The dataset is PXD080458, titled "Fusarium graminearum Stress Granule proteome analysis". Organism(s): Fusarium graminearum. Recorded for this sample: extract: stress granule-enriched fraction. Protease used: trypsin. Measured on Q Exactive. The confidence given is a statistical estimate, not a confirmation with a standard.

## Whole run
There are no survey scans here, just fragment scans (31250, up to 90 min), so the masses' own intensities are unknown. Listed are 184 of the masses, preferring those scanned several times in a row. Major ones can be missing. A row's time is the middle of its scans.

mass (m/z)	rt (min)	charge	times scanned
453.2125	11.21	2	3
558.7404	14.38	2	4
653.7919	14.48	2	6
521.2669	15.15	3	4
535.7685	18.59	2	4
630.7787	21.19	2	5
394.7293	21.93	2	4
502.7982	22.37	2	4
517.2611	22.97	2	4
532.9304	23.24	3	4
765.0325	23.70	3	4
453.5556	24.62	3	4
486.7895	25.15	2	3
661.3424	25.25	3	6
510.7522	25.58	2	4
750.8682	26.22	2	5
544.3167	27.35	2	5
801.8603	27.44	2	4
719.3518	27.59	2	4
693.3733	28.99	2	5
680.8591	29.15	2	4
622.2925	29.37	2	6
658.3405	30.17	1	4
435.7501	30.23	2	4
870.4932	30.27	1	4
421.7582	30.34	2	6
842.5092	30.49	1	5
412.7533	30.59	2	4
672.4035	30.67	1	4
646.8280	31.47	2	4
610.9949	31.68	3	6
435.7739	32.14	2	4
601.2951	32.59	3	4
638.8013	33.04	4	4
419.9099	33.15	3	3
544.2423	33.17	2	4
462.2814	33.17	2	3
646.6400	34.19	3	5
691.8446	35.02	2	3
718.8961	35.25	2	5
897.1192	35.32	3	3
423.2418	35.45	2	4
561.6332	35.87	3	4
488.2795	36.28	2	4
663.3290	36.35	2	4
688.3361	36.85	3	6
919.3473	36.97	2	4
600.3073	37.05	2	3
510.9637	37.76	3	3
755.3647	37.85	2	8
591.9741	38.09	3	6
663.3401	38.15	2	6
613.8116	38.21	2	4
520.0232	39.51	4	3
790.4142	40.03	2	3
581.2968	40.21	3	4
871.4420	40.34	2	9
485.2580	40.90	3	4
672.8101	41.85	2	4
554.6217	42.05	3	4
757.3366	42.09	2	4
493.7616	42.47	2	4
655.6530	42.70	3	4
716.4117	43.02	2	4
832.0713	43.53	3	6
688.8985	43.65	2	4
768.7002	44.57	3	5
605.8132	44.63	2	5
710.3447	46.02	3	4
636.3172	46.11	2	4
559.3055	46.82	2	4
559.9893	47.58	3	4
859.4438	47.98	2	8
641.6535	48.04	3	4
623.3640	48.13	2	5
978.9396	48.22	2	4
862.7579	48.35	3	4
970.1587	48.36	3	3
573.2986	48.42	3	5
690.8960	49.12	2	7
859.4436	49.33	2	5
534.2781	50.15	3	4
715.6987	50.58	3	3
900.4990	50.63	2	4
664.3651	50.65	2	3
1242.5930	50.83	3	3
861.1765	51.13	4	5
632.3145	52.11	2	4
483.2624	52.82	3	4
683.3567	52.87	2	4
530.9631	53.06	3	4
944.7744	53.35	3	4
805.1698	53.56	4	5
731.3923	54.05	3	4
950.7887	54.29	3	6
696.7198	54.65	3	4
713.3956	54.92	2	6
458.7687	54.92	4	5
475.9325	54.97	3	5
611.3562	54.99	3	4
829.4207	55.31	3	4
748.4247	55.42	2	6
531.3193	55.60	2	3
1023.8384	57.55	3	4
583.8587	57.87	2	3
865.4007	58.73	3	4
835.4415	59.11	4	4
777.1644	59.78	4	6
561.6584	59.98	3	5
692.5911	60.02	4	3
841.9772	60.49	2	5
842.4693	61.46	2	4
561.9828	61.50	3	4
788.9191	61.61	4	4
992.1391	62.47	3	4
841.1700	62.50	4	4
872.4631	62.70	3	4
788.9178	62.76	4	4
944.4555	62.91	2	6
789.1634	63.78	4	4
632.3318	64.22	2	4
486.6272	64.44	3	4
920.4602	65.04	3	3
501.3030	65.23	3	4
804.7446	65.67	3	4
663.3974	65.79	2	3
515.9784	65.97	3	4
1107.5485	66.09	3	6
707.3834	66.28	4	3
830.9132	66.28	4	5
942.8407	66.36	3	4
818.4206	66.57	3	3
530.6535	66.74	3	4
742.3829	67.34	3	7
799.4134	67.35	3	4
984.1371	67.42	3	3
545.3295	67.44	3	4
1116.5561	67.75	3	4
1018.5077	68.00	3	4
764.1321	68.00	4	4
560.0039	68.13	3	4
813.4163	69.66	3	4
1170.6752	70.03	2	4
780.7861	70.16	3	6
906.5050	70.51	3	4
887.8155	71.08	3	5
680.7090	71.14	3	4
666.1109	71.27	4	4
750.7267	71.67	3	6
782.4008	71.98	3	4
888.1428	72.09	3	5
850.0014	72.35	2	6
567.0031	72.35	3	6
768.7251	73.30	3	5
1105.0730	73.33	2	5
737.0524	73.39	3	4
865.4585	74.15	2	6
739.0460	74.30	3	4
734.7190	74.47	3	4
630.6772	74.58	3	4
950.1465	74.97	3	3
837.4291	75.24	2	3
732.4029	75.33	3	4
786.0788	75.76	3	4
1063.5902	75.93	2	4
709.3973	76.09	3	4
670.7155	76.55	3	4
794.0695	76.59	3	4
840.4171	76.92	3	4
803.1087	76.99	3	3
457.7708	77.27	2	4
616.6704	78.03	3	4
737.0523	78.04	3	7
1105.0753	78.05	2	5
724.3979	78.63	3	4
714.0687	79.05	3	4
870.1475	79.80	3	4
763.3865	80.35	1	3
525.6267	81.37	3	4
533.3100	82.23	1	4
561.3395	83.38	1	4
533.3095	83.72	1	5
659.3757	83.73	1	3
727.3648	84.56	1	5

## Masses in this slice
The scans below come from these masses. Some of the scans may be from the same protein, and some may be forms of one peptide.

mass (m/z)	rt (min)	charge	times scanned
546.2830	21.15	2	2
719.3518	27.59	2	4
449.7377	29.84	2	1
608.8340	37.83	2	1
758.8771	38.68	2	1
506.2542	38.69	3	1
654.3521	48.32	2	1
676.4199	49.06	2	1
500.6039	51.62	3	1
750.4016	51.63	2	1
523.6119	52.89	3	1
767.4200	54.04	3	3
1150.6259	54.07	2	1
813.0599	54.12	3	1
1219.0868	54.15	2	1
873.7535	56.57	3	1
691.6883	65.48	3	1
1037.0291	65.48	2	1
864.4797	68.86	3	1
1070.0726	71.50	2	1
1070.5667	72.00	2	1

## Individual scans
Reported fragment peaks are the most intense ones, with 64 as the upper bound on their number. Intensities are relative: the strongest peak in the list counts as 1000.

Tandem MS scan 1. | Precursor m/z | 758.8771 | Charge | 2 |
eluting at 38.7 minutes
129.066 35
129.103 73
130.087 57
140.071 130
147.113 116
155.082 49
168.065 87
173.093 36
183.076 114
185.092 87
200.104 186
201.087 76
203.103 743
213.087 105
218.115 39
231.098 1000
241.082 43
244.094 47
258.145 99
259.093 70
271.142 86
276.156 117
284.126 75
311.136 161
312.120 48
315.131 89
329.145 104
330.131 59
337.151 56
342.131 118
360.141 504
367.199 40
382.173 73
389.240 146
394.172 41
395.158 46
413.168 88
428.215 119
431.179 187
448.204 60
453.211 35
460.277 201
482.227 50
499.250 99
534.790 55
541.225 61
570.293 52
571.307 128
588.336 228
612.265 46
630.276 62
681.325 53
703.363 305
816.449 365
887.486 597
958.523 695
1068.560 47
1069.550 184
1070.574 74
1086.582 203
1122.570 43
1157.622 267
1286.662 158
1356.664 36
Likeliest peptide: TEEAQAALDQALEK
Certainty: 99%
Fragment annotation: 231.098 -> b2 | 203.103 -> a2 | 958.523 -> y9 | 887.486 -> y8 | 360.141 -> b3 | 816.449 -> y7 | 703.363 -> y6 | 1157.622 -> y11 | 588.336 -> y5 | 1086.582 -> y10 | 460.277 -> y4 | 431.179 -> b4 | 200.104 -> internal-AQ | 1069.550 -> y10-NH3 | 311.136 -> internal-EAQ-H2O | 1286.662 -> y12 | 389.240 -> y3 | 571.307 -> y5-NH3 | 428.215 -> internal-ALDQ | 342.131 -> b3-H2O | 276.156 -> y2 | 147.113 -> y1 | 183.076 -> internal-EA-H2O | 213.087 -> b2-H2O | 329.145 -> internal-EAQ | 258.145 -> y2-H2O | 315.131 -> internal-DQA | 413.168 -> b4-H2O | 271.142 -> internal-AQA | 201.087 -> internal-EA | 129.103 -> y1-H2O | 259.093 -> internal-EE | 630.276 -> b6 | 541.225 -> b5-H2O | 330.131 -> internal-EEA | 130.087 -> y1-NH3 | 534.790 -> y10-H2O^2 | 312.120 -> internal-EEA-H2O | 244.094 -> internal-DQ | 612.265 -> b6-H2O | 241.082 -> internal-EE-H2O | 173.093 -> internal-EA-CO

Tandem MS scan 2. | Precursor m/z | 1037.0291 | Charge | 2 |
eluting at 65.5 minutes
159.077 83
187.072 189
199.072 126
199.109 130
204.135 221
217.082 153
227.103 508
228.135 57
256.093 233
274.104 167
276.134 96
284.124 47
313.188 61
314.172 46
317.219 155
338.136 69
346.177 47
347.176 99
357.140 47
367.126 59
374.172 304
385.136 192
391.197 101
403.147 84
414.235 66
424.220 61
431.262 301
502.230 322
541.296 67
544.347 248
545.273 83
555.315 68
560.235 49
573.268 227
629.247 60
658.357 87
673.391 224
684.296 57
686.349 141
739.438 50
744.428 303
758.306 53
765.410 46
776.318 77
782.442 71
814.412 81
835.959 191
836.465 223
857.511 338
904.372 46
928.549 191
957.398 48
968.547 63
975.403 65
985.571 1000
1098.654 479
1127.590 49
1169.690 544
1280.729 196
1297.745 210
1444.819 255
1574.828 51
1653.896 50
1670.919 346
Likeliest peptide: GESEPEFQALGALAELNLGK
Certainty: 99%
Fragment annotation: 985.571 -> y10 | 1169.690 -> y12 | 227.103 -> internal-EP | 1098.654 -> y11 | 1670.919 -> y16 | 857.511 -> y8 | 502.230 -> internal-PEFQ | 374.172 -> internal-PEF | 744.428 -> y7 | 431.262 -> y4 | 1444.819 -> y14 | 544.347 -> y5 | 256.093 -> b3-H2O | 573.268 -> internal-PEFQA | 673.391 -> y6 | 836.465 -> y16^2 iso1 | 204.135 -> y2 | 1297.745 -> y13 | 1280.729 -> y13-NH3 | 385.136 -> b4-H2O | 835.959 -> y16^2 | 928.549 -> y9 | 187.072 -> b2 | 274.104 -> b3 | 317.219 -> y3 | 217.082 -> internal-ES | 686.349 -> internal-PEFQAL | 199.109 -> internal-EP-CO | 199.072 -> internal-ES-H2O | 276.134 -> internal-FQ | 403.147 -> b4 | 159.077 -> a2 | 776.318 -> b7 | 414.235 -> y4-NH3 | 975.403 -> b9 | 968.547 -> y10-NH3 | 313.188 -> internal-QAL | 629.247 -> b6 | 228.135 -> internal-LN | 758.306 -> b7-H2O | 1653.896 -> y16-NH3 | 957.398 -> b9-H2O | 314.172 -> internal-LAE | 904.372 -> b8

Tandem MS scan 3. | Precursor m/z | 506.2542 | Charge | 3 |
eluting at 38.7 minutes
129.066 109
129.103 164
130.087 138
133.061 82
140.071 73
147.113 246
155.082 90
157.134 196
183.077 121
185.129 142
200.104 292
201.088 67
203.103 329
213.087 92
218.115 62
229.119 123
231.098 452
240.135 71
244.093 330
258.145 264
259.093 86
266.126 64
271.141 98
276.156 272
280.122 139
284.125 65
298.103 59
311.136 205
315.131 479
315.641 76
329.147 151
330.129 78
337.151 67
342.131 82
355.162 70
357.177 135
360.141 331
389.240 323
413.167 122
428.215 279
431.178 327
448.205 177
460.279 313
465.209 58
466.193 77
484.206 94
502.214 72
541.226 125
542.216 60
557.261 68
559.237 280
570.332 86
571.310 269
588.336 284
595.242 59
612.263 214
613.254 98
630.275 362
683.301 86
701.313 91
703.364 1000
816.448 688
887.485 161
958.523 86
The same neutral mass as scan 1, at another charge and at about the same time. The peaks in common include scan 1's y2, y3, y4, y5, y6, y7, y8 and y9.
Likeliest peptide: TEEAQAALDQALEK
Certainty: 99%
Fragment annotation: 703.364 -> y6 | 816.448 -> y7 | 315.131 -> internal-DQA | 231.098 -> b2 | 630.275 -> b6 | 360.141 -> b3 | 244.093 -> internal-DQ | 203.103 -> a2 | 431.178 -> b4 | 389.240 -> y3 | 460.279 -> y4 | 200.104 -> internal-AQ | 588.336 -> y5 | 559.237 -> b5 | 428.215 -> internal-ALDQ | 276.156 -> y2 | 571.310 -> y5-NH3 | 258.145 -> y2-H2O | 147.113 -> y1 | 612.263 -> b6-H2O | 311.136 -> internal-EAQ-H2O | 157.134 -> internal-AL-CO | 129.103 -> y1-H2O | 887.485 -> y8 | 329.147 -> internal-EAQ | 185.129 -> internal-AL | 130.087 -> y1-NH3 | 357.177 -> internal-LDQ | 541.226 -> b5-H2O | 229.119 -> internal-LD | 413.167 -> b4-H2O | 183.077 -> internal-EA-H2O | 271.141 -> internal-AQA | 613.254 -> b6-NH3 | 213.087 -> b2-H2O | 701.313 -> b7 | 683.301 -> b7-H2O | 259.093 -> internal-EE | 958.523 -> y9 | 342.131 -> b3-H2O | 330.129 -> internal-EEA | 201.088 -> internal-EA | 542.216 -> b5-NH3

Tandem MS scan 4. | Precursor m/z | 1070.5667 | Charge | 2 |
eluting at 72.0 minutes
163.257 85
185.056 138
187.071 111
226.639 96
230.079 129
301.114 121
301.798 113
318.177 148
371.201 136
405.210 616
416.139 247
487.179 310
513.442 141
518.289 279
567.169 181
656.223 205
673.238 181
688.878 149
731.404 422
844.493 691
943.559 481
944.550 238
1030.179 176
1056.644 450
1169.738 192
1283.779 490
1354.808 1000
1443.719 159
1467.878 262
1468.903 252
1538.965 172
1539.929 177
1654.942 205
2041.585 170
Likeliest peptide: DANN[+0.9840]ADAIANLLVLNVISGNK
Certainty: 95%
Other contenders: DAN[+0.9840]NADAIANLLVLNVISGNK (confidence 5%)
Fragment annotation for the first candidate: 1354.808 -> y13 | 844.493 -> y8 | 405.210 -> y4 | 1283.779 -> y12 | 943.559 -> y9 | 1056.644 -> y10 | 731.404 -> y7 | 487.179 -> b5 | 518.289 -> y5 | 1467.878 -> y14 | 416.139 -> b4 | 656.223 -> b7-NH3 | 1169.738 -> y11 | 673.238 -> b7 | 318.177 -> y3 | 230.079 -> internal-NN[+0.9840] | 301.114 -> b3 | 187.071 -> b2

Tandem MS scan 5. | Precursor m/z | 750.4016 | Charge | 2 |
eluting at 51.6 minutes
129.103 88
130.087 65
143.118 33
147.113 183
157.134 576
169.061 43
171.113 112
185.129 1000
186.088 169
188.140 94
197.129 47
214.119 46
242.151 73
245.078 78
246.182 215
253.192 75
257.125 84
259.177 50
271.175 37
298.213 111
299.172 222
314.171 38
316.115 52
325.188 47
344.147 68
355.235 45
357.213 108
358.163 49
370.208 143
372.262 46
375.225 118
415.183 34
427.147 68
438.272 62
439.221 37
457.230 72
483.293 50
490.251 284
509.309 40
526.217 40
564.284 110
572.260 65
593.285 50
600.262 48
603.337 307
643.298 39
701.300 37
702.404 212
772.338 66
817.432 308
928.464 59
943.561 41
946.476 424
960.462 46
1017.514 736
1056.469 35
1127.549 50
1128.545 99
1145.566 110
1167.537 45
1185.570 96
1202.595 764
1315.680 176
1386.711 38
Likeliest peptide: LALGQAEDVLDEVK
Certainty: 99%
Fragment annotation: 185.129 -> b2 | 1202.595 -> y11 | 1017.514 -> y9 | 157.134 -> a2 | 946.476 -> y8 | 817.432 -> y7 | 603.337 -> y5 | 490.251 -> y4 | 299.172 -> internal-LGQ | 246.182 -> y2 | 702.404 -> y6 | 147.113 -> y1 | 1315.680 -> y12 | 186.088 -> internal-GQ | 370.208 -> internal-ALGQ | 375.225 -> y3 | 171.113 -> internal-LG | 298.213 -> b3 | 1145.566 -> y10 | 564.284 -> y10-H2O^2 | 357.213 -> y3-H2O | 1128.545 -> y10-NH3 | 1185.570 -> y11-NH3 | 129.103 -> y1-H2O | 257.125 -> internal-GQA | 245.078 -> internal-ED | 242.151 -> internal-ALG | 457.230 -> internal-EDVL | 344.147 -> internal-EDV | 130.087 -> y1-NH3 | 928.464 -> y8-H2O | 316.115 -> internal-AED | 483.293 -> b5 | 593.285 -> y11-NH3^2 | 358.163 -> internal-LDE | 355.235 -> b4 | 1386.711 -> y13 | 415.183 -> internal-AEDV | 143.118 -> internal-LG-CO

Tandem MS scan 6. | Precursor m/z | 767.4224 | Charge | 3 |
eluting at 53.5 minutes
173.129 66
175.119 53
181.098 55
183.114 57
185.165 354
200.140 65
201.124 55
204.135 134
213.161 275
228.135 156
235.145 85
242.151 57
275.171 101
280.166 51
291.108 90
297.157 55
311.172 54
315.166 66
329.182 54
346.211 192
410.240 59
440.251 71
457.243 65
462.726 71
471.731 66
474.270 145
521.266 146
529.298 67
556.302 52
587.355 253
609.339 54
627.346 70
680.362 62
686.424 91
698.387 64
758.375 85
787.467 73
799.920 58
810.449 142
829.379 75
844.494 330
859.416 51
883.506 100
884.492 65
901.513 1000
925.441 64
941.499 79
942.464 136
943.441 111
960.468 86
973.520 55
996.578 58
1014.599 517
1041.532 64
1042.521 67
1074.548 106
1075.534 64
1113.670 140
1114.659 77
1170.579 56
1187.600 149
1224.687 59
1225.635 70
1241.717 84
Likeliest peptide: LVSSAADNTTVQVIGGTVLQAAGK
Certainty: 99%
Fragment annotation: 901.513 -> y10 | 1014.599 -> y11 | 185.165 -> a2 | 844.494 -> y9 | 213.161 -> b2 | 587.355 -> y6 | 346.211 -> y4 | 228.135 -> internal-VQ | 1187.600 -> b12 | 474.270 -> y5 | 1113.670 -> y12 | 942.464 -> b10-H2O | 204.135 -> y2 | 943.441 -> b10-NH3 | 275.171 -> y3 | 883.506 -> y10-H2O | 686.424 -> y7 | 960.468 -> b10 | 758.375 -> b8 | 1241.717 -> y13 | 787.467 -> y8 | 440.251 -> b5-H2O | 1042.521 -> b11-NH3 | 529.298 -> b6 | 315.166 -> internal-GGTV | 173.129 -> internal-TV-CO | 457.243 -> y5-NH3 | 200.140 -> internal-VQ-CO | 884.492 -> y10-NH3 | 1041.532 -> b11-H2O | 1224.687 -> y13-NH3 | 996.578 -> y11-H2O | 183.114 -> internal-TV-H2O | 242.151 -> internal-LQ | 1170.579 -> b12-NH3 | 201.124 -> internal-TV | 329.182 -> y4-NH3 | 859.416 -> b9

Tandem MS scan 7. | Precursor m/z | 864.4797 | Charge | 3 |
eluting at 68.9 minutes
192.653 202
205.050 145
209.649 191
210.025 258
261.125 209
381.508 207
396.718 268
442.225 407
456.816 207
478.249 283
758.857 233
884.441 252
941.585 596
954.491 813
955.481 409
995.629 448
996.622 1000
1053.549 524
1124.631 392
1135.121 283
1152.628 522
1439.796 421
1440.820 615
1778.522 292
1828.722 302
Likeliest peptide: REPIGVC[+57.0215]AAVVPWNTPLLITAWK
Certainty: 60%
Fragment annotation: 954.491 -> b9 | 941.585 -> y8 | 1053.549 -> b10 | 1152.628 -> b11 | 1439.796 -> y12 | 442.225 -> b8^2 | 1124.631 -> a11

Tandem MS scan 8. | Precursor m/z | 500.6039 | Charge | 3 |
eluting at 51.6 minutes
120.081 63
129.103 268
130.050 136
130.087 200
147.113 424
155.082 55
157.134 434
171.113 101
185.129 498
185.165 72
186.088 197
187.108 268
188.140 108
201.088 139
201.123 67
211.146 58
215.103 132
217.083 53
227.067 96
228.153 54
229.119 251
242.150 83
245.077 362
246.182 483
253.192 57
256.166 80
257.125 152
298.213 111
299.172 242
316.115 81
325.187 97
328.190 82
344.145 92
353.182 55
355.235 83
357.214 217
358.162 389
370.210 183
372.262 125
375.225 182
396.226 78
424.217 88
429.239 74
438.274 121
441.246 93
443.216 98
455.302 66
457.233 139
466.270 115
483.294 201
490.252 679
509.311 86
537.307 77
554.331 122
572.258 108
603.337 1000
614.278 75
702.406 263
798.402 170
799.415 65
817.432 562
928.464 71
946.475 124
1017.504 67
The same neutral mass as scan 5, at another charge and at about the same time. Recurring here: scan 5's y2, y3, y4, y5, y6, y7, y8 and y9.
Likeliest peptide: LALGQAEDVLDEVK
Certainty: 99%
Fragment annotation: 603.337 -> y5 | 490.252 -> y4 | 817.432 -> y7 | 185.129 -> b2 | 246.182 -> y2 | 157.134 -> a2 | 147.113 -> y1 | 358.162 -> internal-LDE | 245.077 -> internal-ED | 129.103 -> y1-H2O | 187.108 -> internal-DV-CO | 702.406 -> y6 | 229.119 -> internal-LD | 299.172 -> internal-LGQ | 357.214 -> y3-H2O | 483.294 -> b5 | 130.087 -> y1-NH3 | 186.088 -> internal-GQ | 370.210 -> internal-ALGQ | 375.225 -> y3 | 798.402 -> b8 | 257.125 -> internal-GQA | 457.233 -> internal-EDVL | 201.088 -> internal-AE | 215.103 -> internal-DV | 946.475 -> y8 | 554.331 -> b6 | 466.270 -> b5-NH3 | 298.213 -> b3 | 171.113 -> internal-LG | 443.216 -> internal-DVLD | 227.067 -> internal-ED-H2O | 344.145 -> internal-EDV | 242.150 -> internal-ALG | 355.235 -> b4 | 328.190 -> internal-DVL | 316.115 -> internal-AED | 537.307 -> b6-NH3 | 928.464 -> y8-H2O | 201.123 -> internal-LD-CO | 1017.504 -> y9 | 455.302 -> a5 | 799.415 -> y7-H2O | 217.083 -> internal-ED-CO

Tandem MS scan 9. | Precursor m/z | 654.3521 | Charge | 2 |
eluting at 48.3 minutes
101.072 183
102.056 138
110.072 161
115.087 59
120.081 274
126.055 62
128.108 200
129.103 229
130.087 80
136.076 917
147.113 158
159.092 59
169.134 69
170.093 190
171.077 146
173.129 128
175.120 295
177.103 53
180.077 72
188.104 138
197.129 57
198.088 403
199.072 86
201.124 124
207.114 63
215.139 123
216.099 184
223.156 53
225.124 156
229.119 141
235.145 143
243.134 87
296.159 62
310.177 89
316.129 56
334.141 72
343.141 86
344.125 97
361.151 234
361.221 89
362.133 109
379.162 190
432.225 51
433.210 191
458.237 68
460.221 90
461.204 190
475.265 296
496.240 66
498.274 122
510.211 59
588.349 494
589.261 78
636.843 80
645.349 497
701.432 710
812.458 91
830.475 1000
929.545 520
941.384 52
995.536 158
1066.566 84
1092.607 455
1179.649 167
Likeliest peptide: QSYVELLNSVR
Certainty: 99%
Fragment annotation: 830.475 -> y7 | 136.076 -> immonium Y | 701.432 -> y6 | 929.545 -> y8 | 645.349 -> p-H2O^2 | 588.349 -> y5 | 1092.607 -> y9 | 198.088 -> b2-H2O | 475.265 -> y4 | 175.120 -> y1 | 361.151 -> b3-H2O | 461.204 -> b4-NH3 | 379.162 -> b3 | 216.099 -> b2 | 101.072 -> a1 | 1179.649 -> y10 | 225.124 -> internal-EL-H2O | 229.119 -> internal-VE | 102.056 -> immonium E | 188.104 -> a2 | 201.124 -> internal-VE-CO | 215.139 -> internal-EL-CO | 362.133 -> b3-NH3 | 812.458 -> y7-H2O | 460.221 -> b4-H2O | 361.221 -> y3 | 243.134 -> internal-EL | 199.072 -> b2-NH3 | 589.261 -> b5-H2O | 458.237 -> y4-NH3

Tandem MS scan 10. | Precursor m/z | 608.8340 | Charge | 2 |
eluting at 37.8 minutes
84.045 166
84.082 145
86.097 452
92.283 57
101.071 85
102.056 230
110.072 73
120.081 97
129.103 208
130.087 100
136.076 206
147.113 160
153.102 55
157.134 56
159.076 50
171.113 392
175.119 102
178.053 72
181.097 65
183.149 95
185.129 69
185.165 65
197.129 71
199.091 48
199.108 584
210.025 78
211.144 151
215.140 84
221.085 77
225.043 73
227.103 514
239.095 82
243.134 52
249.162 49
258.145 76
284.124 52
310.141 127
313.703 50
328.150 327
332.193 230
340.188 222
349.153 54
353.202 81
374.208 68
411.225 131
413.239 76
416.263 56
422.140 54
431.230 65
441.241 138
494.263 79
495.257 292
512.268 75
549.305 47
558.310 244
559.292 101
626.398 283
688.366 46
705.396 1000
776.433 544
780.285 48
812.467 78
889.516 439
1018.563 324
Likeliest peptide: TPELAPLYGQK
Certainty: 99%
Fragment annotation: 705.396 -> y6 | 199.108 -> b2 | 776.433 -> y7 | 227.103 -> internal-PE | 86.097 -> immonium L/I | 889.516 -> y8 | 171.113 -> a2 | 328.150 -> b3 | 1018.563 -> y9 | 495.257 -> y4 | 558.310 -> y10^2 | 102.056 -> immonium E | 332.193 -> y3 | 340.188 -> internal-PEL | 129.103 -> y1-H2O | 136.076 -> immonium Y | 84.045 -> immonium E-H2O | 147.113 -> y1 | 211.144 -> internal-PL | 84.082 -> immonium K-NH3 | 411.225 -> internal-PELA | 310.141 -> b3-H2O | 559.292 -> internal-PLYGQ | 130.087 -> y1-NH3 | 183.149 -> internal-PL-CO | 101.071 -> immonium Q | 215.140 -> internal-EL-CO | 353.202 -> y6^2 | 494.263 -> b5-H2O | 258.145 -> y2-NH3 | 512.268 -> b5 | 185.129 -> internal-LA | 374.208 -> internal-PLY | 181.097 -> b2-H2O | 431.230 -> internal-PLYG | 157.134 -> internal-LA-CO | 349.153 -> internal-YGQ | 243.134 -> internal-EL | 549.305 -> y10-H2O^2 | 688.366 -> y6-NH3

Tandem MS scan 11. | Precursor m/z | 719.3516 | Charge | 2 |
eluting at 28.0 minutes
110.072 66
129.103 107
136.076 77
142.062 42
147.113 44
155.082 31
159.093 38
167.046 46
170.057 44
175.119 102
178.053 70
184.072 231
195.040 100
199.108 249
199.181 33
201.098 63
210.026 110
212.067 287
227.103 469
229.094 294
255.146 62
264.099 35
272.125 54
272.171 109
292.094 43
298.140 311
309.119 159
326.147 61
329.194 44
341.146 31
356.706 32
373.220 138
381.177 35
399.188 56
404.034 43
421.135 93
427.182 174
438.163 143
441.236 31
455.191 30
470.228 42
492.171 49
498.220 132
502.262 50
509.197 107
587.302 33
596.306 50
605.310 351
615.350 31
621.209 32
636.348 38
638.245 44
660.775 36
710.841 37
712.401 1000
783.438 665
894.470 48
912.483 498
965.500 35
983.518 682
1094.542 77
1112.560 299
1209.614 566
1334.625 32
Likeliest peptide: NNPEAEAPLETPR
Certainty: 99%
Fragment annotation: 712.401 -> y6 | 983.518 -> y9 | 783.438 -> y7 | 1209.614 -> y11 | 912.483 -> y8 | 227.103 -> internal-PE | 605.310 -> y11^2 | 298.140 -> internal-PEA | 1112.560 -> y10 | 229.094 -> b2 | 212.067 -> b2-NH3 | 199.108 -> internal-TP | 427.182 -> internal-PEAE | 309.119 -> b3-NH3 | 438.163 -> b4-NH3 | 373.220 -> y3 | 498.220 -> internal-PEAEA | 272.171 -> y2 | 509.197 -> b5-NH3 | 175.119 -> y1 | 1094.542 -> y10-H2O | 201.098 -> a2 | 255.146 -> y2-NH3 | 326.147 -> b3 | 272.125 -> internal-AEA | 596.306 -> y11-H2O^2 | 502.262 -> y4 | 894.470 -> y8-H2O | 638.245 -> b6-NH3 | 710.841 -> p-NH3^2 | 965.500 -> y9-H2O | 356.706 -> y6^2 | 441.236 -> internal-PLET | 615.350 -> y5 | 341.146 -> internal-NPE | 455.191 -> b4

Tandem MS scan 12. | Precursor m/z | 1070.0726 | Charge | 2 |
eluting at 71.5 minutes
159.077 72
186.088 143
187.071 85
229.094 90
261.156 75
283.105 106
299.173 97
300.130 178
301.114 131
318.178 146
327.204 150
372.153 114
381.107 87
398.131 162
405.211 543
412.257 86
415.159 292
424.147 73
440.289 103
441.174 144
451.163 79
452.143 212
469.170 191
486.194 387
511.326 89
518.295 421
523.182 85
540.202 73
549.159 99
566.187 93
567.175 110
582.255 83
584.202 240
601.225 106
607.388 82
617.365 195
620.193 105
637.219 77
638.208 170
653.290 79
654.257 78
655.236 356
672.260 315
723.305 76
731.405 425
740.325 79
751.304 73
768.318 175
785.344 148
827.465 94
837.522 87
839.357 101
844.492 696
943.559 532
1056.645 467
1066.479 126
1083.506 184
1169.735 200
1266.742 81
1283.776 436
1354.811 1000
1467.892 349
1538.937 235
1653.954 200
Relative to scan 4, the neutral mass is about 0.99 Da lighter. Shared peaks include scan 4's y7, y8, y9, y10, y11, y12, y13 and y14. Shifted by that mass: scan 4's b4 to 415.159, b5 to 486.194, b7 to 672.260.
Likeliest peptide: DANNADAIANLLVLNVISGNK
Certainty: 99%
Fragment annotation: 1354.811 -> y13 | 844.492 -> y8 | 405.211 -> y4 | 943.559 -> y9 | 1056.645 -> y10 | 1283.776 -> y12 | 731.405 -> y7 | 518.295 -> y5 | 486.194 -> b5 | 655.236 -> b7-NH3 | 1467.892 -> y14 | 672.260 -> b7 | 415.159 -> b4 | 584.202 -> b6-NH3 | 1538.937 -> y15 | 1169.735 -> y11 | 1653.954 -> y16 | 617.365 -> y6 | 469.170 -> b5-NH3 | 1083.506 -> b11 | 300.130 -> internal-ANN | 768.318 -> b8-NH3 | 398.131 -> b4-NH3 | 327.204 -> internal-VLN | 785.344 -> b8 | 318.178 -> y3 | 186.088 -> internal-AN | 301.114 -> b3 | 1066.479 -> b11-NH3 | 372.153 -> internal-NADA | 601.225 -> b6 | 283.105 -> b3-H2O | 440.289 -> internal-NLLV | 839.357 -> b9-NH3 | 299.173 -> internal-IAN | 229.094 -> internal-NN | 412.257 -> internal-IANL | 187.071 -> b2 | 1266.742 -> y12-NH3 | 654.257 -> b7-H2O | 261.156 -> y2 | 159.077 -> a2

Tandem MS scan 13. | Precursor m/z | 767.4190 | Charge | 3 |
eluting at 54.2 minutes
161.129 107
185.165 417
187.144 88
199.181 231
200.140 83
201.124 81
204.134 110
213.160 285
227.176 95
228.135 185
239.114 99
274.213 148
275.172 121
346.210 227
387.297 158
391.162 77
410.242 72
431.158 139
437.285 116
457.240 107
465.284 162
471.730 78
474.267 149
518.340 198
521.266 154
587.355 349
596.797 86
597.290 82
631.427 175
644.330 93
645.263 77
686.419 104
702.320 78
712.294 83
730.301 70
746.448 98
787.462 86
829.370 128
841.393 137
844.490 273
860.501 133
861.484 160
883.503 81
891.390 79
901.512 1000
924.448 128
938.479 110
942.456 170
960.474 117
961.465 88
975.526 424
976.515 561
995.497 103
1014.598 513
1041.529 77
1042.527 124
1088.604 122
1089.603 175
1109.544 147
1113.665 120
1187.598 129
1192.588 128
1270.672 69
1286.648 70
Same precursor as scan 6. The peaks in common include that scan's y5, y6, y7, y8, y9, y10, y11 and y12.
Likeliest peptide: LVSSAADNTTVQVIGGTVLQAAGK
Certainty: 99%
Fragment annotation: 901.512 -> y10 | 1014.598 -> y11 | 185.165 -> a2 | 587.355 -> y6 | 213.160 -> b2 | 844.490 -> y9 | 346.210 -> y4 | 228.135 -> internal-VQ | 942.456 -> b10-H2O | 474.267 -> y5 | 1187.598 -> b12 | 275.172 -> y3 | 1113.665 -> y12 | 960.474 -> b10 | 204.134 -> y2 | 457.240 -> y5-NH3 | 686.419 -> y7 | 644.330 -> b7 | 787.462 -> y8 | 200.140 -> internal-VQ-CO | 201.124 -> internal-TV | 883.503 -> y10-H2O | 1041.529 -> b11-H2O | 1286.648 -> b13

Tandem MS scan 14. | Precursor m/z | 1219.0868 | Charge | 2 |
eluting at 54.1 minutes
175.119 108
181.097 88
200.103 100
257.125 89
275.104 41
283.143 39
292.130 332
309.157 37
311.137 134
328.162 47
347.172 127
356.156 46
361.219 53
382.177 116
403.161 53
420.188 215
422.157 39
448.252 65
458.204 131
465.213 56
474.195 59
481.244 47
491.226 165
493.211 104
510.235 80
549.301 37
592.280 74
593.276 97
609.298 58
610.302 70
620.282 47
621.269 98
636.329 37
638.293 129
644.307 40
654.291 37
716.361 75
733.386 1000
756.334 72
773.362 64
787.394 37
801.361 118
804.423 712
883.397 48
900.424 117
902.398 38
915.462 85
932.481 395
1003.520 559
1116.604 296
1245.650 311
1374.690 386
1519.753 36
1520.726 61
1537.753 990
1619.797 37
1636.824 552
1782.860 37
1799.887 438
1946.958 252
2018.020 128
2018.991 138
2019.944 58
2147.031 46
Likeliest peptide: YQQAFYVYEELAQAPSTSSVR
Certainty: 99%
Fragment annotation: 733.386 -> y7 | 1537.753 -> y14 | 804.423 -> y8 | 1003.520 -> y10 | 1636.824 -> y15 | 1799.887 -> y16 | 932.481 -> y9 | 1374.690 -> y13 | 292.130 -> b2 | 1245.650 -> y12 | 1116.604 -> y11 | 1946.958 -> y17 | 420.188 -> b3 | 491.226 -> b4 | 638.293 -> b5 | 347.172 -> internal-QAF | 801.361 -> b6 | 900.424 -> b7 | 382.177 -> internal-AFY | 175.119 -> y1 | 200.103 -> internal-QA | 621.269 -> b5-NH3 | 257.125 -> internal-QQ | 915.462 -> y9-NH3 | 510.235 -> internal-QAFY | 716.361 -> y7-NH3 | 610.302 -> a5 | 448.252 -> y4 | 773.362 -> a6 | 1520.726 -> y14-NH3 | 474.195 -> b4-NH3 | 403.161 -> b3-NH3 | 361.219 -> y3 | 883.397 -> b7-NH3 | 481.244 -> internal-AFYV | 328.162 -> internal-QQA | 620.282 -> b5-H2O | 275.104 -> b2-NH3 | 422.157 -> internal-YEE | 549.301 -> y5 | 787.394 -> y8-NH3 | 636.329 -> y6 | 1782.860 -> y16-NH3 | 1619.797 -> y15-NH3 | 1519.753 -> y14-H2O

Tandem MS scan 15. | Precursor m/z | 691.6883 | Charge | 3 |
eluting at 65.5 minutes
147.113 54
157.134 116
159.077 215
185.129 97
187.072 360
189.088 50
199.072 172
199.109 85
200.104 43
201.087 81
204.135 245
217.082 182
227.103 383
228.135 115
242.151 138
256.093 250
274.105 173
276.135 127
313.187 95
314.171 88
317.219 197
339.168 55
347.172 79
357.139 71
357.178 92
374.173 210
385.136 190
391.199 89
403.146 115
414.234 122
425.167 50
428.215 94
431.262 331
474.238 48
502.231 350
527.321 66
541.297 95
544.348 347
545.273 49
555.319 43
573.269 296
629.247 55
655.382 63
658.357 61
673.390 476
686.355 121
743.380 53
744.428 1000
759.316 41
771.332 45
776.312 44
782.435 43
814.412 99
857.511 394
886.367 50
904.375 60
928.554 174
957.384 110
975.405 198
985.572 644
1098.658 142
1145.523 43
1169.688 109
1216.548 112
Same neutral mass as scan 2, at another charge and at about the same time. Recurring here: scan 2's y5, y6, y7, y8, y9, y10, y11 and y12.
Likeliest peptide: GESEPEFQALGALAELNLGK
Certainty: 99%
Fragment annotation: 744.428 -> y7 | 985.572 -> y10 | 673.390 -> y6 | 857.511 -> y8 | 227.103 -> internal-EP | 187.072 -> b2 | 502.231 -> internal-PEFQ | 544.348 -> y5 | 431.262 -> y4 | 573.269 -> internal-PEFQA | 256.093 -> b3-H2O | 204.135 -> y2 | 159.077 -> a2 | 374.173 -> internal-PEF | 975.405 -> b9 | 317.219 -> y3 | 385.136 -> b4-H2O | 217.082 -> internal-ES | 928.554 -> y9 | 274.105 -> b3 | 199.072 -> internal-ES-H2O | 1098.658 -> y11 | 242.151 -> internal-ALG | 276.135 -> internal-FQ | 414.234 -> y4-NH3 | 686.355 -> internal-PEFQAL | 157.134 -> internal-AL-CO | 228.135 -> internal-LN | 403.146 -> b4 | 1216.548 -> b12 | 1169.688 -> y12 | 185.129 -> internal-AL | 313.187 -> internal-QAL | 428.215 -> internal-AELN | 357.178 -> internal-ELN | 314.171 -> internal-LAE | 199.109 -> internal-EP-CO | 201.087 -> internal-AE | 347.172 -> internal-FQA | 527.321 -> y5-NH3 | 655.382 -> y6-H2O | 904.375 -> b8 | 629.247 -> b6 | 339.168 -> internal-ELN-H2O | 147.113 -> y1 | 189.088 -> internal-ES-CO | 886.367 -> b8-H2O | 776.312 -> b7 | 1145.523 -> b11 | 200.104 -> internal-QA

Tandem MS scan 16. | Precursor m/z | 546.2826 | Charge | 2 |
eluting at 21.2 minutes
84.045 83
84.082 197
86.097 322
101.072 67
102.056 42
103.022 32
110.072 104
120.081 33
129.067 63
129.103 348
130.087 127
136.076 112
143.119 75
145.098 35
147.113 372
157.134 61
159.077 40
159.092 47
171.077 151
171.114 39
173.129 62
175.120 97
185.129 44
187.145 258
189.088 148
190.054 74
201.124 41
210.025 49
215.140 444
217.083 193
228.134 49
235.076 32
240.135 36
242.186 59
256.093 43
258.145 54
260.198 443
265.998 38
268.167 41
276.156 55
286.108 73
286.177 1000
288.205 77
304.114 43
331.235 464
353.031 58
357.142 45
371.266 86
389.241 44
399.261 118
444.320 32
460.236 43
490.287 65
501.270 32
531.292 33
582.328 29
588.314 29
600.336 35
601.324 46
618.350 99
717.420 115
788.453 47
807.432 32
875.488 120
Likeliest peptide: TDSAVQTIEK
Certainty: 99%
Fragment annotation: 147.113 -> y1 | 129.103 -> y1-H2O | 86.097 -> immonium L/I | 84.082 -> immonium K-NH3 | 217.083 -> b2 | 189.088 -> a2 | 130.087 -> y1-NH3 | 875.488 -> y8 | 717.420 -> y6 | 618.350 -> y5 | 84.045 -> immonium E-H2O | 286.108 -> b3-H2O | 101.072 -> immonium Q | 490.287 -> y4 | 276.156 -> y2 | 258.145 -> y2-H2O | 788.453 -> y7 | 601.324 -> y5-NH3 | 357.142 -> b4-H2O | 389.241 -> y3 | 304.114 -> b3 | 102.056 -> immonium E | 600.336 -> y5-H2O

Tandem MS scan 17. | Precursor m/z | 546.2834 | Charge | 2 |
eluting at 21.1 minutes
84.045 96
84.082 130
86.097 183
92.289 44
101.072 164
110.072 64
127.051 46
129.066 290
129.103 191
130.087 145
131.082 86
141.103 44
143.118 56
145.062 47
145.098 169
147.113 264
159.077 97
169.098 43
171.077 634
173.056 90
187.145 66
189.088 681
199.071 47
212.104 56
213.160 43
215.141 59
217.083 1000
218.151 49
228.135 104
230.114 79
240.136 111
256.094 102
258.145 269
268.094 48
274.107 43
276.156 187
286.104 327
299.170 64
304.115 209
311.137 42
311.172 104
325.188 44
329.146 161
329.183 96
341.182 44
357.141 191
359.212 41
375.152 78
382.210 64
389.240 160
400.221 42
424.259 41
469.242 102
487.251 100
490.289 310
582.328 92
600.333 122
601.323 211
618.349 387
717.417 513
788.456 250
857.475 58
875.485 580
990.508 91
Same precursor as scan 16 and at about the same time. Recurring here: that scan's y1, y2, y3, y4, y5, y6, y7 and y8.
Likeliest peptide: TDSAVQTIEK
Certainty: 99%
Fragment annotation: 217.083 -> b2 | 189.088 -> a2 | 875.485 -> y8 | 717.417 -> y6 | 618.349 -> y5 | 286.104 -> b3-H2O | 490.289 -> y4 | 258.145 -> y2-H2O | 147.113 -> y1 | 788.456 -> y7 | 601.323 -> y5-NH3 | 304.115 -> b3 | 129.103 -> y1-H2O | 357.141 -> b4-H2O | 276.156 -> y2 | 86.097 -> immonium L/I | 101.072 -> immonium Q | 389.240 -> y3 | 130.087 -> y1-NH3 | 84.082 -> immonium K-NH3 | 600.333 -> y5-H2O | 228.135 -> internal-VQ | 311.172 -> internal-VQT-H2O | 487.251 -> y9-NH3^2 | 159.077 -> internal-SA | 329.183 -> internal-VQT | 84.045 -> immonium E-H2O | 990.508 -> y9 | 131.082 -> internal-SA-CO | 230.114 -> internal-QT | 375.152 -> b4 | 187.145 -> internal-TI-CO | 299.170 -> internal-AVQ | 215.141 -> internal-TI | 857.475 -> y8-H2O | 212.104 -> internal-QT-H2O | 199.071 -> b2-H2O | 400.221 -> internal-AVQT | 359.212 -> y6^2

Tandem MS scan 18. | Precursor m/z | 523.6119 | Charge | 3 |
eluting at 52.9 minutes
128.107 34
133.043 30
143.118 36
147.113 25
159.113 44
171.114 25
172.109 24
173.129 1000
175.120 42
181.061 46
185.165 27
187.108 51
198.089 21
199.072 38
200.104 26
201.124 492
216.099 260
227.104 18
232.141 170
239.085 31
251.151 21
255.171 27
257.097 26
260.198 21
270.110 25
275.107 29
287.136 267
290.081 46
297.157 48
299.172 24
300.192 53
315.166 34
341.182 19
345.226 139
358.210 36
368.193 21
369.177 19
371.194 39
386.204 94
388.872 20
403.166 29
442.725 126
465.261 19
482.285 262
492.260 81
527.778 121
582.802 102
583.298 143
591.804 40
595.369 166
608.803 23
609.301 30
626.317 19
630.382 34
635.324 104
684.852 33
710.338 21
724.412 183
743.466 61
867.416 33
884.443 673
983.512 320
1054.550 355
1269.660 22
Likeliest peptide: SLVSQAVC[+57.0215]ELHLGR
Certainty: 99%
Fragment annotation: 173.129 -> a2 | 884.443 -> y7 | 201.124 -> b2 | 1054.550 -> y9 | 983.512 -> y8 | 287.136 -> internal-SQA | 482.285 -> y4 | 216.099 -> internal-SQ | 724.412 -> y6 | 232.141 -> y2 | 595.369 -> y5 | 583.298 -> y10-NH3^2 | 345.226 -> y3 | 442.725 -> y7^2 | 527.778 -> y9^2 | 635.324 -> y11^2 | 582.802 -> y10-H2O^2 | 386.204 -> internal-VSQA | 492.260 -> y8^2 | 300.192 -> b3 | 187.108 -> internal-VS | 297.157 -> internal-VSQ-H2O | 290.081 -> internal-C[+57.0215]E | 159.113 -> internal-VS-CO | 175.120 -> y1 | 591.804 -> y10^2 | 143.118 -> internal-AV-CO | 315.166 -> internal-VSQ | 684.852 -> y12^2 | 867.416 -> y7-NH3 | 133.043 -> immonium C(cam) | 403.166 -> internal-C[+57.0215]EL | 200.104 -> internal-QA | 171.114 -> internal-AV | 172.109 -> internal-QA-CO | 299.172 -> internal-QAV | 198.089 -> internal-SQ-H2O | 251.151 -> internal-LH | 465.261 -> y4-NH3 | 626.317 -> y11-H2O^2

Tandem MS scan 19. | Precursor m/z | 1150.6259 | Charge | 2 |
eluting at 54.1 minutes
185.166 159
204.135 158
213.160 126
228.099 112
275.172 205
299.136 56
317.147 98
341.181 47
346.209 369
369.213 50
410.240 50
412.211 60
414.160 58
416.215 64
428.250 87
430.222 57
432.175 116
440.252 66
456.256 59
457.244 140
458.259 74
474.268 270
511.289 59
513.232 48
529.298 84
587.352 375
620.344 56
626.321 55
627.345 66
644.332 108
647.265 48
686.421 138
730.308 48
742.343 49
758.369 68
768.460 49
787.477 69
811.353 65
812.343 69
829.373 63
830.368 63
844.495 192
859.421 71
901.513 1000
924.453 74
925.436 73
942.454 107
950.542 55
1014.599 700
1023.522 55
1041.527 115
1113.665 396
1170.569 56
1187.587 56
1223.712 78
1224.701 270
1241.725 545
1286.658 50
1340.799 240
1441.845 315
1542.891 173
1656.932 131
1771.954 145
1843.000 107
Same neutral mass as scan 13, at another charge and at about the same time. Shared peaks include that scan's y5, y6, y7, y8, y9, y10, y11 and y12.
Likeliest peptide: LVSSAADNTTVQVIGGTVLQAAGK
Certainty: 99%
Fragment annotation: 901.513 -> y10 | 1014.599 -> y11 | 1241.725 -> y13 | 1113.665 -> y12 | 587.352 -> y6 | 346.209 -> y4 | 1441.845 -> y15 | 474.268 -> y5 | 1224.701 -> y13-NH3 | 1340.799 -> y14 | 275.172 -> y3 | 844.495 -> y9 | 1542.891 -> y16 | 185.166 -> a2 | 204.135 -> y2 | 1771.954 -> y18 | 457.244 -> y5-NH3 | 686.421 -> y7 | 1656.932 -> y17 | 213.160 -> b2 | 432.175 -> internal-DNTT | 1041.527 -> b11-H2O | 644.332 -> b7 | 942.454 -> b10-H2O | 1843.000 -> y19 | 317.147 -> internal-NTT | 428.250 -> internal-TVQV | 529.298 -> b6 | 1223.712 -> y13-H2O | 458.259 -> b5 | 859.421 -> b9 | 787.477 -> y8 | 758.369 -> b8 | 440.252 -> b5-H2O | 416.215 -> internal-NTTV | 511.289 -> b6-H2O | 1187.587 -> b12 | 1170.569 -> b12-NH3 | 299.136 -> internal-NTT-H2O | 626.321 -> b7-H2O | 369.213 -> b4-H2O | 1286.658 -> b13

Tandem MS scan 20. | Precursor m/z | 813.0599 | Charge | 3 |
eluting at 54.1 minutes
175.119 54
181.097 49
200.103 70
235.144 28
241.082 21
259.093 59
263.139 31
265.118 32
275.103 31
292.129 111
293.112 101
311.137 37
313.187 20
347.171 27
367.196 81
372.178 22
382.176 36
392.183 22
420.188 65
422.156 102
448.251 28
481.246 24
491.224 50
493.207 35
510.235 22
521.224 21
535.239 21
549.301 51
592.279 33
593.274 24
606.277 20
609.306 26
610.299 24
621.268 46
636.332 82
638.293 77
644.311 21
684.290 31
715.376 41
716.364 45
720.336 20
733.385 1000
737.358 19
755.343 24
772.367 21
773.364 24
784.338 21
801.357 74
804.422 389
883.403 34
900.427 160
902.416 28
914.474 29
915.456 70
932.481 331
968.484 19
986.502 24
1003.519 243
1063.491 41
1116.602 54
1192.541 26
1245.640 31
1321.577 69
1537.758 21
The same neutral mass as scan 14, at another charge and at about the same time. Shared peaks include scan 14's y6, y7, y8, y9, y10, y11, y12 and y14.
Likeliest peptide: YQQAFYVYEELAQAPSTSSVR
Certainty: 99%
Fragment annotation: 733.385 -> y7 | 804.422 -> y8 | 932.481 -> y9 | 1003.519 -> y10 | 900.427 -> b7 | 292.129 -> b2 | 422.156 -> internal-YEE | 293.112 -> internal-YE | 636.332 -> y6 | 367.196 -> y7^2 | 638.293 -> b5 | 801.357 -> b6 | 915.456 -> y9-NH3 | 200.103 -> internal-QA | 1321.577 -> b10 | 420.188 -> b3 | 259.093 -> internal-EE | 1116.602 -> y11 | 175.119 -> y1 | 549.301 -> y5 | 491.224 -> b4 | 621.268 -> b5-NH3 | 716.364 -> y7-NH3 | 715.376 -> y7-H2O | 1063.491 -> b8 | 311.137 -> internal-FY | 382.176 -> internal-AFY | 883.403 -> b7-NH3 | 265.118 -> internal-YE-CO | 275.103 -> b2-NH3 | 1245.640 -> y12 | 263.139 -> internal-YV | 914.474 -> y9-H2O | 235.144 -> internal-YV-CO | 448.251 -> y4 | 347.171 -> internal-QAF | 1192.541 -> b9 | 610.299 -> a5 | 481.246 -> internal-AFYV | 773.364 -> a6 | 510.235 -> internal-QAFY | 372.178 -> internal-EEL | 392.183 -> internal-VYE | 1537.758 -> y14 | 521.224 -> internal-VYEE | 241.082 -> internal-EE-H2O | 784.338 -> b6-NH3 | 535.239 -> internal-YEEL | 313.187 -> internal-LAQ

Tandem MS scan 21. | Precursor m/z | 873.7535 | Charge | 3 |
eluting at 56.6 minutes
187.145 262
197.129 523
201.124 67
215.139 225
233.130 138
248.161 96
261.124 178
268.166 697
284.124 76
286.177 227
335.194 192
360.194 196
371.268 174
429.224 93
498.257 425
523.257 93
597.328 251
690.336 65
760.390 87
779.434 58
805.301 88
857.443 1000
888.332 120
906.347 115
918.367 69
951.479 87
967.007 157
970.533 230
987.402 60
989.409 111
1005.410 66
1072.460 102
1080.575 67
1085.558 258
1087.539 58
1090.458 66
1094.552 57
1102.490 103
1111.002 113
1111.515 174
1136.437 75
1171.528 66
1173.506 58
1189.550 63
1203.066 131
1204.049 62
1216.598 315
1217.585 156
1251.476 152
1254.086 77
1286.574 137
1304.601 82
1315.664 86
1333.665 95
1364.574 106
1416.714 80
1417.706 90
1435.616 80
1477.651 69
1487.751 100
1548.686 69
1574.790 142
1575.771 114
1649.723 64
Likeliest peptide: LTAIFDSC[+57.0215]HSATVMDLPYVYSTK
Certainty: 99%
Fragment annotation: 857.443 -> y7 | 268.166 -> b3-H2O | 197.129 -> b2-H2O | 498.257 -> y4 | 1216.598 -> y10 | 187.145 -> a2 | 1085.558 -> y9 | 597.328 -> y5 | 970.533 -> y8 | 286.177 -> b3 | 215.139 -> b2 | 360.194 -> internal-PYV | 335.194 -> y3 | 261.124 -> internal-PY | 1574.790 -> y14 | 233.130 -> internal-PY-CO | 1203.066 -> y21^2 | 1111.002 -> y19^2 | 1102.490 -> y19-NH3^2 | 1487.751 -> y13 | 248.161 -> y2 | 429.224 -> y7^2 | 523.257 -> internal-PYVY | 1417.706 -> y12 iso1 | 760.390 -> y6 | 1315.664 -> y11 | 1304.601 -> b12 | 1416.714 -> y12 | 201.124 -> internal-TV | 1649.723 -> b15

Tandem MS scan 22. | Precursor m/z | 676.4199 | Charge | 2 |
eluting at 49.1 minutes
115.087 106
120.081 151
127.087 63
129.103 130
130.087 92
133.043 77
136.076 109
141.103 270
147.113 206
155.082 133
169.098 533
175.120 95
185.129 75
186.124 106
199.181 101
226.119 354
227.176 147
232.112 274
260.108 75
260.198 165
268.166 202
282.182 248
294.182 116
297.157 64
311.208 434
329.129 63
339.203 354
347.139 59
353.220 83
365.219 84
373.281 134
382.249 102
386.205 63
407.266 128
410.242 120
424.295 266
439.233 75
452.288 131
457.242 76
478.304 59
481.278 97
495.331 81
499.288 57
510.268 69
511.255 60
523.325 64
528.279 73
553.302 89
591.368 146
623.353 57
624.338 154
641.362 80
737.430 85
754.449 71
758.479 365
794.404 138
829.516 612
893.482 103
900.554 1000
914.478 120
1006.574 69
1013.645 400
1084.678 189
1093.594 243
Likeliest peptide: LGPALAAGNTLIIK
Certainty: 99%
Fragment annotation: 900.554 -> y9 | 829.516 -> y8 | 311.208 -> a4 | 1013.645 -> y10 | 758.479 -> y7 | 339.203 -> b4 | 226.119 -> internal-GPA | 424.295 -> a5 | 282.182 -> internal-PAL | 147.113 -> y1 | 268.166 -> b3 | 1084.678 -> y11 | 260.198 -> y2 | 591.368 -> y12^2 | 373.281 -> y3 | 452.288 -> b5 | 129.103 -> y1-H2O | 481.278 -> internal-PALAAG | 130.087 -> y1-NH3 | 353.220 -> internal-PALA | 495.331 -> a6 | 523.325 -> b6 | 386.205 -> internal-GNTL

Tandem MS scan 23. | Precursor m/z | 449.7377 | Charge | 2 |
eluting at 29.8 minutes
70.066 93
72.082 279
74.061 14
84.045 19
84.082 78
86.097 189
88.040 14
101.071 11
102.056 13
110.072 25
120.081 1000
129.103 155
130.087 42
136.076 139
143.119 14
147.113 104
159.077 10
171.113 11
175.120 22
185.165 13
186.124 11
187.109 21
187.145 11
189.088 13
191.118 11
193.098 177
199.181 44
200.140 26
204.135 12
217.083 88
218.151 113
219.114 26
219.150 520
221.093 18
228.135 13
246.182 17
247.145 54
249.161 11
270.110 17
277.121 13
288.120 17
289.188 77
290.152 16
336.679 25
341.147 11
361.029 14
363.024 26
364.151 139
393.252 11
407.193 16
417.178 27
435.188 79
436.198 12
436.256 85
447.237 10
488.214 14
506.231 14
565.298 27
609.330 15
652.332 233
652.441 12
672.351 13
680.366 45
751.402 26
Likeliest peptide: FVSEFAAK
Certainty: 99%
Fragment annotation: 120.081 -> immonium F | 219.150 -> a2 | 72.082 -> immonium V | 652.332 -> y6 | 129.103 -> y1-H2O | 364.151 -> internal-SEF | 218.151 -> y2 | 147.113 -> y1 | 217.083 -> internal-SE | 436.256 -> y4 | 435.188 -> internal-SEFA | 84.082 -> immonium K-NH3 | 289.188 -> y3 | 247.145 -> b2 | 130.087 -> y1-NH3 | 565.298 -> y5 | 219.114 -> internal-FA | 751.402 -> y7 | 200.140 -> y2-H2O | 187.109 -> internal-VS | 84.045 -> immonium E-H2O | 290.152 -> internal-FAA | 189.088 -> internal-SE-CO | 277.121 -> internal-EF | 102.056 -> immonium E | 191.118 -> internal-FA-CO

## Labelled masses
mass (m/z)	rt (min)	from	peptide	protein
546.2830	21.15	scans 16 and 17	TDSAVQTIEK	Coatomer subunit epsilon (A0A2H3FFK5)
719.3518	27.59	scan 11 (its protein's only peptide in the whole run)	NNPEAEAPLETPR	Alpha/beta hydrolase fold-3 domain-containing protein (A0A9N8NLJ4) (rests on one peptide)
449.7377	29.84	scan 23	FVSEFAAK	aldehyde dehydrogenase (NAD(+)) (A0A4E9DR78)
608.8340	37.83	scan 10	TPELAPLYGQK	aldehyde dehydrogenase (NAD(+)) (A0A4E9DR78)
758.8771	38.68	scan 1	TEEAQAALDQALEK	Coatomer subunit epsilon (A0A2H3FFK5)
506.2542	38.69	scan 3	TEEAQAALDQALEK	Coatomer subunit epsilon (A0A2H3FFK5)
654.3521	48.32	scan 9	QSYVELLNSVR	Peptidase C14 caspase domain-containing protein (A0A2H3H471)
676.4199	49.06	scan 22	LGPALAAGNTLIIK	aldehyde dehydrogenase (NAD(+)) (A0A4E9DR78)
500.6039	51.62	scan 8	LALGQAEDVLDEVK	Coatomer subunit epsilon (A0A2H3FFK5)
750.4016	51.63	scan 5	LALGQAEDVLDEVK	Coatomer subunit epsilon (A0A2H3FFK5)
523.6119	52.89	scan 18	SLVSQAVC[+57.0215]ELHLGR	Coatomer subunit epsilon (A0A2H3FFK5)
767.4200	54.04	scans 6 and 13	LVSSAADNTTVQVIGGTVLQAAGK	Coatomer subunit epsilon (A0A2H3FFK5)
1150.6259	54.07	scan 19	LVSSAADNTTVQVIGGTVLQAAGK	Coatomer subunit epsilon (A0A2H3FFK5)
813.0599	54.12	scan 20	YQQAFYVYEELAQAPSTSSVR	Coatomer subunit epsilon (A0A2H3FFK5)
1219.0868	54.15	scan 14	YQQAFYVYEELAQAPSTSSVR	Coatomer subunit epsilon (A0A2H3FFK5)
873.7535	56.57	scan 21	LTAIFDSC[+57.0215]HSATVMDLPYVYSTK	Peptidase C14 caspase domain-containing protein (A0A2H3H471)
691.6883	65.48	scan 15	GESEPEFQALGALAELNLGK	Coatomer subunit epsilon (A0A2H3FFK5)
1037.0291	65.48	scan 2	GESEPEFQALGALAELNLGK	Coatomer subunit epsilon (A0A2H3FFK5)
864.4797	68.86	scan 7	REPIGVC[+57.0215]AAVVPWNTPLLITAWK (uncertain)	aldehyde dehydrogenase (NAD(+)) (A0A4E9DR78), if the peptide is right
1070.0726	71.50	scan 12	DANNADAIANLLVLNVISGNK	Coatomer subunit epsilon (A0A2H3FFK5)
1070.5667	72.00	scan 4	DANN[+0.9840]ADAIANLLVLNVISGNK (site uncertain)	Coatomer subunit epsilon (A0A2H3FFK5)

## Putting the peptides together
- Scans 1, 2, 3, 4, 5, 6, 8, 12, 13, 14, 15, 16, 17, 18, 19 and 20: 8 peptides of Coatomer subunit epsilon (FUG_LOCUS35120, A0A2H3FFK5, Gibberella zeae). These scans cover residues 50-117 and 184-253 of its 294 residues.
- Scans 9 and 21: 2 peptides of Peptidase C14 caspase domain-containing protein (FUG_LOCUS306210, A0A2H3H471, Gibberella zeae). These scans cover residues 241-263 and 365-375 of its 402 residues.
- Scans 10, 22 and 23: 3 peptides of aldehyde dehydrogenase (NAD(+)) (FUG_LOCUS18599, A0A4E9DR78, Gibberella zeae). These scans cover residues 191-215 and 330-337 of its 510 residues. Scan 7 may belong here too.